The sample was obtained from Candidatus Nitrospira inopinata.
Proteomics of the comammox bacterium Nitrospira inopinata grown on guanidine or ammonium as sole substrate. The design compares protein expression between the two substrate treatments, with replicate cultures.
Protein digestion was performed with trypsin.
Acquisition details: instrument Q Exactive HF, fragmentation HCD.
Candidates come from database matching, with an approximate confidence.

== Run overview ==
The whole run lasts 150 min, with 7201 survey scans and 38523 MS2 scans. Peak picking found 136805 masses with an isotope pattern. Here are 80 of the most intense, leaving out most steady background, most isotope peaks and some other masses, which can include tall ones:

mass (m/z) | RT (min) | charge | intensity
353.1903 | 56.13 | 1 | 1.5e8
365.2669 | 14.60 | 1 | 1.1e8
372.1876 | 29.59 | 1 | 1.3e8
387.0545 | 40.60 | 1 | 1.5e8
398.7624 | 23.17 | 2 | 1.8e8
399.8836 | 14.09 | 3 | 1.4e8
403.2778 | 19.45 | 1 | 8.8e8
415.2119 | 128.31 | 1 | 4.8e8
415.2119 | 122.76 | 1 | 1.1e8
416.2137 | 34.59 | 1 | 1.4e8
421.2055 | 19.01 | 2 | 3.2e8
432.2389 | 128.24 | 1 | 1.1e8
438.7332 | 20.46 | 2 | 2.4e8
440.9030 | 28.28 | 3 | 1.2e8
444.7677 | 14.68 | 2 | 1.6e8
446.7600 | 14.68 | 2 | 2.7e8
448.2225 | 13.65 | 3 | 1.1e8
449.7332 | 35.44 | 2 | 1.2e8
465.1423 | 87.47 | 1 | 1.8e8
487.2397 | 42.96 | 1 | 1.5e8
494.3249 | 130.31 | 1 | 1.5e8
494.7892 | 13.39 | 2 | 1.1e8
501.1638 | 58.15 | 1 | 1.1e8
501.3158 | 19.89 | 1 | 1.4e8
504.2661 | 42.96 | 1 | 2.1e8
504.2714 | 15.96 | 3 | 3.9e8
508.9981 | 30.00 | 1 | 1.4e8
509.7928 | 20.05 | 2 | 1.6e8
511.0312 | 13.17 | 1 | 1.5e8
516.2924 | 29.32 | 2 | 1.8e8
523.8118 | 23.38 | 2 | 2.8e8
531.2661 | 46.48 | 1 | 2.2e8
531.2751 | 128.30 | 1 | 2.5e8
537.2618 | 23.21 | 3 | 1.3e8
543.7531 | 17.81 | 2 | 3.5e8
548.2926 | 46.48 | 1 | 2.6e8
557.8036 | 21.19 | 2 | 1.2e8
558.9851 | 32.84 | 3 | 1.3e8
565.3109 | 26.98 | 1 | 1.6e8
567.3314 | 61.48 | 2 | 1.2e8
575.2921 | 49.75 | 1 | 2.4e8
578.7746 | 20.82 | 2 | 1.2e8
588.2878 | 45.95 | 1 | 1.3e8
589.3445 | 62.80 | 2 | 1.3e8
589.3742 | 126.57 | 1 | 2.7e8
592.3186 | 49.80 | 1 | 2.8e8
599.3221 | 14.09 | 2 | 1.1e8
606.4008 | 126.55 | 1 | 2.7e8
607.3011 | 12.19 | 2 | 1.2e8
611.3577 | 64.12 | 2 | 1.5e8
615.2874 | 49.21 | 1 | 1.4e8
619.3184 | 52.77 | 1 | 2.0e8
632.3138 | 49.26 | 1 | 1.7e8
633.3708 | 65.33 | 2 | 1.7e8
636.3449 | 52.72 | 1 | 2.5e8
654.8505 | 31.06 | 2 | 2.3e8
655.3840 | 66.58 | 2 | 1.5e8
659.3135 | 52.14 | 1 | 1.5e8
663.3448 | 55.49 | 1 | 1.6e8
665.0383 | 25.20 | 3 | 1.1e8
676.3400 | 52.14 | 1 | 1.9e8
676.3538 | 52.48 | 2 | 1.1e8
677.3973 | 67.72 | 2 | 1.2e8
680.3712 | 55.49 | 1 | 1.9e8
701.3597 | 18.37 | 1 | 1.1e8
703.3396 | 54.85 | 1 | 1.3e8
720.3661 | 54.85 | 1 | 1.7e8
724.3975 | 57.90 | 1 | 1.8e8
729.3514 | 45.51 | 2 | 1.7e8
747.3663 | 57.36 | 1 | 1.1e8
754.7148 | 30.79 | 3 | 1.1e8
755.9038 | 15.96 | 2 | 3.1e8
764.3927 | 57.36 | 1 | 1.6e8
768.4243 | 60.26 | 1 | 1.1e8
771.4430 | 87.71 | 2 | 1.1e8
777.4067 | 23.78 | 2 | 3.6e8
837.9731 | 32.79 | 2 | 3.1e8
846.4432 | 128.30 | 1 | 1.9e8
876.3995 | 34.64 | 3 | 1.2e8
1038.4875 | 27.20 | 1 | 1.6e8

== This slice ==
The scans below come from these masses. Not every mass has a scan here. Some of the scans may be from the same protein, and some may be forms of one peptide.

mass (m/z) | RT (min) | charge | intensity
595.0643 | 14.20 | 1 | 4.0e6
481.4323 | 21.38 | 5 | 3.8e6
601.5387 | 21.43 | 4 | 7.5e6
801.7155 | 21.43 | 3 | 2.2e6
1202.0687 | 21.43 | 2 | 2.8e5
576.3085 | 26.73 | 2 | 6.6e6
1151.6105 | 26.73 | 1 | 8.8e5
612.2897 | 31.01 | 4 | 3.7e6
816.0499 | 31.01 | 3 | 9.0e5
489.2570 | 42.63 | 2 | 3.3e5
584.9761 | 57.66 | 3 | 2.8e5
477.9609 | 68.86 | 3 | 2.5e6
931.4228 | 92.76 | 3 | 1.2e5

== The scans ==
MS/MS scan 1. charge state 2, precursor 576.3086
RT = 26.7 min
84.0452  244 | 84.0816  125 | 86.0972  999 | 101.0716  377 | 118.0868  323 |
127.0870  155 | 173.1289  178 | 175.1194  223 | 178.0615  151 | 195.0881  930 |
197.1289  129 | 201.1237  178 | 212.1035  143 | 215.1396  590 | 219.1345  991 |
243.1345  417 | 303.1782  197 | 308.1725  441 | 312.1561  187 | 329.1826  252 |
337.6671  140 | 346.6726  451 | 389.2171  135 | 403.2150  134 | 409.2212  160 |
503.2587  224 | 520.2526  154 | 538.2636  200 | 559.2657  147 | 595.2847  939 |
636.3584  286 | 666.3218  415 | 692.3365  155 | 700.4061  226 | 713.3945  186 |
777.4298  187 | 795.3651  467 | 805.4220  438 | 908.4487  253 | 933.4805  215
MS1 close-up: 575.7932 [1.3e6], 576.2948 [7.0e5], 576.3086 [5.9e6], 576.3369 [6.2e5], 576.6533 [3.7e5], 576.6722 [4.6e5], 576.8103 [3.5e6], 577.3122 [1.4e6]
Fragment ions:
118.0868  y1
219.1345  y2
195.0881  b2
308.1725  b3
409.2212  b4
538.2636  b5
595.2847  b6
692.3365  b7
346.6726  b7(2+)
805.4220  b8
403.2150  b8(2+)
933.4805  b9
201.1237  y2-H2O
329.1826  y3-H2O
520.2526  b5-H2O
337.6671  b7-H2O(2+)
777.4298  a8
197.1289  int IT-H2O
215.1396  int IT
84.0452  imm. E-H2O
86.0972  imm. L/I
101.0716  imm. Q
Possible sequences:
#1 GHITEGPLQTV, 99%
Protein: DUF3108 domain-containing protein (NITINOP_2239, A0A0S4KXK9, Candidatus Nitrospira)

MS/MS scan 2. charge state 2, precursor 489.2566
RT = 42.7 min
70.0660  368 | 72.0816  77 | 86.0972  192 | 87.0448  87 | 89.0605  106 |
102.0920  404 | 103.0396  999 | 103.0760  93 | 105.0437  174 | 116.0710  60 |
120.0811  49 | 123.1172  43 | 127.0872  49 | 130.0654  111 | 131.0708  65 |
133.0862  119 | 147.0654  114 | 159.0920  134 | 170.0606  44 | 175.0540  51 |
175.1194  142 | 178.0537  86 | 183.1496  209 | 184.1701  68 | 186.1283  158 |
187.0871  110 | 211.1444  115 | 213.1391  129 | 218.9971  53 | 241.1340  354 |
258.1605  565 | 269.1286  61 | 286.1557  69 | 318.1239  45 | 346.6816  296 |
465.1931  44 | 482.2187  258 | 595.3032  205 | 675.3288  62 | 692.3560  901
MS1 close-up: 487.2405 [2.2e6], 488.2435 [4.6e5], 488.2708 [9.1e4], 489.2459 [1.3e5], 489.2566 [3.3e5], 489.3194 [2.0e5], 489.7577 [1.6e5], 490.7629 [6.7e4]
Fragment ions:
175.1194  y1
482.2187  y3
595.3032  y4
692.3560  y5
346.6816  y5(2+)
286.1557  b2
318.1239  y2-NH3
465.1931  y3-NH3
675.3288  y5-NH3
258.1605  a2
183.1496  int PL-CO
211.1444  int PL
70.0660  imm. P
72.0816  imm. V
86.0972  imm. L/I
120.0811  imm. F
159.0920  imm. W
Possible sequences:
#1 WVPLFC[+57.0215]R, 98%
Protein: Uncharacterized protein (NITINOP_3304, A0A0S4L0U7, Candidatus Nitrospira)

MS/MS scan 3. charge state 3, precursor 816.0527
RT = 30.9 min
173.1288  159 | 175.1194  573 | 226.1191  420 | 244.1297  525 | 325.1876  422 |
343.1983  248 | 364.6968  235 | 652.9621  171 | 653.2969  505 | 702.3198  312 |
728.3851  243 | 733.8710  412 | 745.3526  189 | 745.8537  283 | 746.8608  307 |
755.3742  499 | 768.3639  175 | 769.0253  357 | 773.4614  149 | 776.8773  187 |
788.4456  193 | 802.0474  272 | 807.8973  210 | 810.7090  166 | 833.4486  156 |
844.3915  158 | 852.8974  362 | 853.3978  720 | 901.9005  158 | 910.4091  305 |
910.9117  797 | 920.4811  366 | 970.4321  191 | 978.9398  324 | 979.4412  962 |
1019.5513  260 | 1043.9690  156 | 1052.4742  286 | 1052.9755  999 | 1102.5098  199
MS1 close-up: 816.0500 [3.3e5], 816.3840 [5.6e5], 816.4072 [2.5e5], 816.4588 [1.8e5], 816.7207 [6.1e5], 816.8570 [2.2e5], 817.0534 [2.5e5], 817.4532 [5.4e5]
Fragment ions:
175.1194  y1
728.3851  y5
364.6968  y5(2+)
745.3526  y13(2+)
852.8974  y15(2+)
910.4091  y16(2+)
978.9398  y17(2+)
1052.4742  y18(2+)
244.1297  b2
343.1983  b3
844.3915  y15-NH3(2+)
901.9005  y16-NH3(2+)
970.4321  y17-NH3(2+)
1043.9690  y18-NH3(2+)
226.1191  b2-H2O
325.1876  b3-H2O
745.8537  y13(2+) iso1
853.3978  y15(2+) iso1
Possible sequences:
#1 [+43.0058]-VTVFHDTNPGNHGPSDSFYRR, 40%
Protein: DUF3108 domain-containing protein (NITINOP_2239, A0A0S4KXK9, Candidatus Nitrospira), if the peptide is right

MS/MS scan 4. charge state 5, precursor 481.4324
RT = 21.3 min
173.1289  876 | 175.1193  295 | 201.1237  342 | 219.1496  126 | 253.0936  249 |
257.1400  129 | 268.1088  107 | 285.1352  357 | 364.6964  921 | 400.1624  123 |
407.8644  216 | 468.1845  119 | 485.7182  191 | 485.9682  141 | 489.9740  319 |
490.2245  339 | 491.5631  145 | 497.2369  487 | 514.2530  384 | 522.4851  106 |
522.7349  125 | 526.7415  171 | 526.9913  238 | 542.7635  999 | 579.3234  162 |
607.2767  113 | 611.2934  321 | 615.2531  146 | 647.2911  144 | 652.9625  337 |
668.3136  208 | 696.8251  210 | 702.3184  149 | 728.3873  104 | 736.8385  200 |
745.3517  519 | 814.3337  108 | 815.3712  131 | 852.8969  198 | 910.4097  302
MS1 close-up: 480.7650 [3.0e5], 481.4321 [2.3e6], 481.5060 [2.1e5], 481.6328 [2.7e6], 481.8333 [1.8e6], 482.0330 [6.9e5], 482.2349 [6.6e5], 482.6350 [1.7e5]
Fragment ions:
175.1193  y1
728.3873  y5
364.6964  y5(2+)
514.2530  y8(2+)
542.7635  y9(2+)
611.2934  y10(2+)
407.8644  y10(3+)
668.3136  y11(2+)
696.8251  y12(2+)
745.3517  y13(2+)
497.2369  y13(3+)
852.8969  y15(2+)
910.4097  y16(2+)
607.2767  y16(3+)
652.9625  y17(3+)
201.1237  b2
736.8385  y13-NH3(2+)
173.1289  a2
253.0936  int HD
257.1400  int FH-CO
285.1352  int FH
400.1624  int FHD
468.1845  int HDTN
Possible sequences:
#1 VTVFHDTNPGNHGPSDSFYRR, 99%
Protein: DUF3108 domain-containing protein (NITINOP_2239, A0A0S4KXK9, Candidatus Nitrospira)

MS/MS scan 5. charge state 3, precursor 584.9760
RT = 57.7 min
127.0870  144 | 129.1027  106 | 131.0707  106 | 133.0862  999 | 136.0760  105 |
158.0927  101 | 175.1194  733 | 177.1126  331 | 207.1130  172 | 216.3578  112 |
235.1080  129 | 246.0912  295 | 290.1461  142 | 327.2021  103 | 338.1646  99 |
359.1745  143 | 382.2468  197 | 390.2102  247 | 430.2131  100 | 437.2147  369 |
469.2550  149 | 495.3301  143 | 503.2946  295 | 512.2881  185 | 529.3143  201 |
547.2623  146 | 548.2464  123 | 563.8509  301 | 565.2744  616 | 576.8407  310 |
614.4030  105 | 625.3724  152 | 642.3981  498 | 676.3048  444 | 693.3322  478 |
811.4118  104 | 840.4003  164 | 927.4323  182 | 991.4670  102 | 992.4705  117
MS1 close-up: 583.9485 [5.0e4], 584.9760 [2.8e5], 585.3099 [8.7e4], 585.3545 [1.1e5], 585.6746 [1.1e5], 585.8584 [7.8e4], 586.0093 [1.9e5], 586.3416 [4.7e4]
Fragment ions:
175.1194  y1
290.1461  y2
437.2147  y3
565.2744  y4
693.3322  y5
840.4003  y6
927.4323  y7
529.3143  b4
642.3981  b5
158.0927  y1-NH3
547.2623  y4-H2O
548.2464  y4-NH3
676.3048  y5-NH3
338.1646  y5-H2O(2+)
512.2881  b4-NH3
625.3724  b5-NH3
614.4030  a5
207.1130  int SF-CO
235.1080  int SF
382.2468  int PIK[+43.0058]
495.3301  int PIK[+43.0058]I
Possible sequences:
#1 FPIK[+43.0058]IPSSFQQFDR, 45%
#2 [+43.0058]-FPIKIPSSFQQFDR, 45%
The peaks do not settle the modification site.
Protein: DUF3108 domain-containing protein (NITINOP_2239, A0A0S4KXK9, Candidatus Nitrospira)

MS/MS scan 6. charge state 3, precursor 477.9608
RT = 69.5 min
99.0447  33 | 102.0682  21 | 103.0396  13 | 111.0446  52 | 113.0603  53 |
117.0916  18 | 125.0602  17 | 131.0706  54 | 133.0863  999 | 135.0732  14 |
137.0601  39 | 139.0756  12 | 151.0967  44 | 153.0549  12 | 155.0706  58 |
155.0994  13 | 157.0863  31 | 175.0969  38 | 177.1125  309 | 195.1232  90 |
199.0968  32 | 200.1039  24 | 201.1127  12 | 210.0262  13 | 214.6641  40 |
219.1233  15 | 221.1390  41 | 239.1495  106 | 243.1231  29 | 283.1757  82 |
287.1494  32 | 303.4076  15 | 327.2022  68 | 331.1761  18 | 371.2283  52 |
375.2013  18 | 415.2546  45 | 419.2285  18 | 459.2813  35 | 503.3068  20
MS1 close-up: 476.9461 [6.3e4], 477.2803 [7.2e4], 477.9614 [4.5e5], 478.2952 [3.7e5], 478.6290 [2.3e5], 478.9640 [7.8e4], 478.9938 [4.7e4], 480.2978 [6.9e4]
Fragment ions: none made
Possible sequences: no reliable match

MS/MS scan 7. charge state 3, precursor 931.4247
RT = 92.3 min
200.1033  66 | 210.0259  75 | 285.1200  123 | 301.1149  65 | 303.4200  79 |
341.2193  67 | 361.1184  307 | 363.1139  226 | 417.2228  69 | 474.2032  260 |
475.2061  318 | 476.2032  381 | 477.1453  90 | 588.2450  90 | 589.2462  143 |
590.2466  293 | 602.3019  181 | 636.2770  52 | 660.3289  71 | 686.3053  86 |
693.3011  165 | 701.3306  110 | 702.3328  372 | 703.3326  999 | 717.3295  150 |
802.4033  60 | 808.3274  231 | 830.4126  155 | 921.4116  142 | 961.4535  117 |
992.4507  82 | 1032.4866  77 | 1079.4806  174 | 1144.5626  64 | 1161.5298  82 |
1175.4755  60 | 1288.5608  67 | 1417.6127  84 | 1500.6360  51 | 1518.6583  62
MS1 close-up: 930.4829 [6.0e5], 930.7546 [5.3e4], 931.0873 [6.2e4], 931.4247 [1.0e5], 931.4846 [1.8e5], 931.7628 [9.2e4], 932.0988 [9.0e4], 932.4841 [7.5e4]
Fragment ions:
417.2228  y4
602.3019  y6
717.3295  y7
830.4126  y8
961.4535  y9
1032.4866  y10
1161.5298  y11
477.1453  b4
1175.4755  b11
588.2450  b11(2+)
1288.5608  b12
1417.6127  b13
1518.6583  b14
636.2770  b12-NH3(2+)
1500.6360  b14-H2O
301.1149  int DGQ
Possible sequences:
#1 C[+39.9949]GEFVEDGRAALETLEAMLDGQGGQR, 35%
Protein: Uncharacterized protein (NITINOP_3304, A0A0S4L0U7, Candidatus Nitrospira), if the peptide is right

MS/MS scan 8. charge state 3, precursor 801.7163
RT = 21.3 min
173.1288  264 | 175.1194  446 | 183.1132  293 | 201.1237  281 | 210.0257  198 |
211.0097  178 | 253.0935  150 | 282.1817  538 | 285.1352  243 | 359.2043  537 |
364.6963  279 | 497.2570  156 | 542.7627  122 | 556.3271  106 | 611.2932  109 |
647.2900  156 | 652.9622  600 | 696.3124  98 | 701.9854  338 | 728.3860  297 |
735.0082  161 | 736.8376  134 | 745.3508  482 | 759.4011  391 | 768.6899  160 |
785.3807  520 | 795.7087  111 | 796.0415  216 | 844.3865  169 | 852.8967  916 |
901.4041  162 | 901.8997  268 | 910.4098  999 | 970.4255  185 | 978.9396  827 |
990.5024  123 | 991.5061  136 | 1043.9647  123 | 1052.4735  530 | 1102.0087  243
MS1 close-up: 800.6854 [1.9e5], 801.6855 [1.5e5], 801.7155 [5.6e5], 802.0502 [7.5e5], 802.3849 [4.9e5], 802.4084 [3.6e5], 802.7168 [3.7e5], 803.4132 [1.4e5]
The same neutral mass as scan 4, in a different charge state and at about the same time. Recurring here: scan 4's y1, y5, y5(2+), y9(2+), y10(2+), y13(2+), y15(2+) and y16(2+).
Fragment ions:
175.1194  y1
728.3860  y5
364.6963  y5(2+)
542.7627  y9(2+)
611.2932  y10(2+)
745.3508  y13(2+)
852.8967  y15(2+)
910.4098  y16(2+)
978.9396  y17(2+)
1052.4735  y18(2+)
701.9854  y18(3+)
1102.0087  y19(2+)
735.0082  y19(3+)
768.6899  y20(3+)
201.1237  b2
736.8376  y13-NH3(2+)
844.3865  y15-NH3(2+)
901.4041  y16-H2O(2+)
901.8997  y16-NH3(2+)
970.4255  y17-NH3(2+)
1043.9647  y18-NH3(2+)
183.1132  b2-H2O
282.1817  b3-H2O
173.1288  a2
795.7087  parent-H2O(3+)
796.0415  parent-NH3(3+)
253.0935  int HD
285.1352  int FH
Possible sequences:
#1 VTVFHDTNPGNHGPSDSFYRR, 99%
Protein: DUF3108 domain-containing protein (NITINOP_2239, A0A0S4KXK9, Candidatus Nitrospira)

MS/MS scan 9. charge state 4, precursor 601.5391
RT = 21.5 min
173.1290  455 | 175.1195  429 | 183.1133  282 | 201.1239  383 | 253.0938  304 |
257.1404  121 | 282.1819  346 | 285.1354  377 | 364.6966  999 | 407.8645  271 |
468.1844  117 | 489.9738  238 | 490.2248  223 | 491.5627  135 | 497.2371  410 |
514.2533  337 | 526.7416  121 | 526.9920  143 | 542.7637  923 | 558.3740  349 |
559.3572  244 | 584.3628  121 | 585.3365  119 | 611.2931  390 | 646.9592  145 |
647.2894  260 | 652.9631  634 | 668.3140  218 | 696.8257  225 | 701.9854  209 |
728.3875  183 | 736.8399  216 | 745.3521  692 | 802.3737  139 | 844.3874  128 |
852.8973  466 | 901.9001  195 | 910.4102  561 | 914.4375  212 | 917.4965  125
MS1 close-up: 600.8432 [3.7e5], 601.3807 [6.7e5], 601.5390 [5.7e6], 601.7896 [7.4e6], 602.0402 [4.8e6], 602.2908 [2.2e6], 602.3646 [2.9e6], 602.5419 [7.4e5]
The same neutral mass as scan 8, at another charge and at about the same time. Shared peaks include that scan's y5, y5(2+), y9(2+), y10(2+), y13(2+), y15(2+), y16(2+) and y18(3+).
Fragment ions:
175.1195  y1
728.3875  y5
364.6966  y5(2+)
514.2533  y8(2+)
542.7637  y9(2+)
611.2931  y10(2+)
407.8645  y10(3+)
668.3140  y11(2+)
696.8257  y12(2+)
745.3521  y13(2+)
497.2371  y13(3+)
802.3737  y14(2+)
852.8973  y15(2+)
910.4102  y16(2+)
652.9631  y17(3+)
701.9854  y18(3+)
526.7416  y18(4+)
201.1239  b2
914.4375  b8
736.8399  y13-NH3(2+)
844.3874  y15-NH3(2+)
901.9001  y16-NH3(2+)
183.1133  b2-H2O
282.1819  b3-H2O
173.1290  a2
253.0938  int HD
257.1404  int FH-CO
285.1354  int FH
468.1844  int HDTN
526.9920  y18(4+) iso1
Possible sequences:
#1 VTVFHDTNPGNHGPSDSFYRR, 99%
Protein: DUF3108 domain-containing protein (NITINOP_2239, A0A0S4KXK9, Candidatus Nitrospira)

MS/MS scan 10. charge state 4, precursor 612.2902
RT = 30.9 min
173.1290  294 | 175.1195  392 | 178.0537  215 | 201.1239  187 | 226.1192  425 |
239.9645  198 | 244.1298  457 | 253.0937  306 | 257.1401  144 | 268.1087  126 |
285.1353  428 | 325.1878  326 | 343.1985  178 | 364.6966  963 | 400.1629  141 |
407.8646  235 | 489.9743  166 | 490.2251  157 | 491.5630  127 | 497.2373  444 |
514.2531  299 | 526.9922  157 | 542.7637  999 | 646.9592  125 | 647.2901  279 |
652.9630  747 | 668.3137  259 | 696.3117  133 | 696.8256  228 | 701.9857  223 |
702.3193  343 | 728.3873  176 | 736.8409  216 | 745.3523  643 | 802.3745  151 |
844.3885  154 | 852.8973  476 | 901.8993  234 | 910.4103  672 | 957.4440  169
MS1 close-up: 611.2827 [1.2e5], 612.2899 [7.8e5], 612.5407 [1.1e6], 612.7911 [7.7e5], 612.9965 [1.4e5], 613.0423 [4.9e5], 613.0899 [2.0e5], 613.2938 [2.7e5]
Compared with scan 9, the neutral mass is about 43.00 Da heavier. The peaks in common include that scan's y11(2+), y12(2+), y13(2+), y13(3+), y15(2+), y16(2+), y17(3+) and y18(3+). Moved by the same mass: that scan's b2 to 244.1298, b8 to 957.4440.
Fragment ions:
175.1195  y1
728.3873  y5
364.6966  y5(2+)
514.2531  y8(2+)
542.7637  y9(2+)
407.8646  y10(3+)
668.3137  y11(2+)
696.8256  y12(2+)
745.3523  y13(2+)
497.2373  y13(3+)
852.8973  y15(2+)
910.4103  y16(2+)
652.9630  y17(3+)
701.9857  y18(3+)
244.1298  b2
343.1985  b3
957.4440  b8
802.3745  b15(2+)
736.8409  y13-NH3(2+)
844.3885  y15-NH3(2+)
901.8993  y16-NH3(2+)
226.1192  b2-H2O
325.1878  b3-H2O
173.1290  int TV-CO
201.1239  int TV
253.0937  int HD
257.1401  int FH-CO
285.1353  int FH
400.1629  int FHD
702.3193  y18(3+) iso1
Possible sequences:
#1 [+43.0058]-VTVFHDTNPGNHGPSDSFYRR, 85%
Protein: DUF3108 domain-containing protein (NITINOP_2239, A0A0S4KXK9, Candidatus Nitrospira)

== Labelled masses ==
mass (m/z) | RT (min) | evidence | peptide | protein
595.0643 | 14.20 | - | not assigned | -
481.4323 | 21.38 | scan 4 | VTVFHDTNPGNHGPSDSFYRR | DUF3108 domain-containing protein (A0A0S4KXK9)
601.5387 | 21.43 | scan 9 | VTVFHDTNPGNHGPSDSFYRR | DUF3108 domain-containing protein (A0A0S4KXK9)
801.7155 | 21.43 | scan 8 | VTVFHDTNPGNHGPSDSFYRR | DUF3108 domain-containing protein (A0A0S4KXK9)
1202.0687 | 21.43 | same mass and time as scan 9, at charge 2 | VTVFHDTNPGNHGPSDSFYRR | DUF3108 domain-containing protein (A0A0S4KXK9)
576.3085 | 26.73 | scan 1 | GHITEGPLQTV | DUF3108 domain-containing protein (A0A0S4KXK9)
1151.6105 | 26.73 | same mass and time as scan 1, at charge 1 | GHITEGPLQTV | DUF3108 domain-containing protein (A0A0S4KXK9)
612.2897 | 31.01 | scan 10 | [+43.0058]-VTVFHDTNPGNHGPSDSFYRR | DUF3108 domain-containing protein (A0A0S4KXK9)
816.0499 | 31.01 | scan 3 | [+43.0058]-VTVFHDTNPGNHGPSDSFYRR (only a guess) | DUF3108 domain-containing protein (A0A0S4KXK9), if the peptide is right
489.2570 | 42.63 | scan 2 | WVPLFC[+57.0215]R | Uncharacterized protein (A0A0S4L0U7)
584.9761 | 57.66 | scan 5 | FPIK[+43.0058]IPSSFQQFDR (site uncertain) | DUF3108 domain-containing protein (A0A0S4KXK9)
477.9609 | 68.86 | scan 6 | not assigned | -
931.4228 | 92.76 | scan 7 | C[+39.9949]GEFVEDGRAALETLEAMLDGQGGQR (only a guess) | Uncharacterized protein (A0A0S4L0U7), if the peptide is right

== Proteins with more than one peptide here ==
- Scans 1, 4, 5, 8, 9 and 10: 3 peptides of DUF3108 domain-containing protein (NITINOP_2239, A0A0S4KXK9, Candidatus Nitrospira). These scans cover residues 54-64, 86-106 and 134-147 of its 258 residues. Scan 3 may belong here too.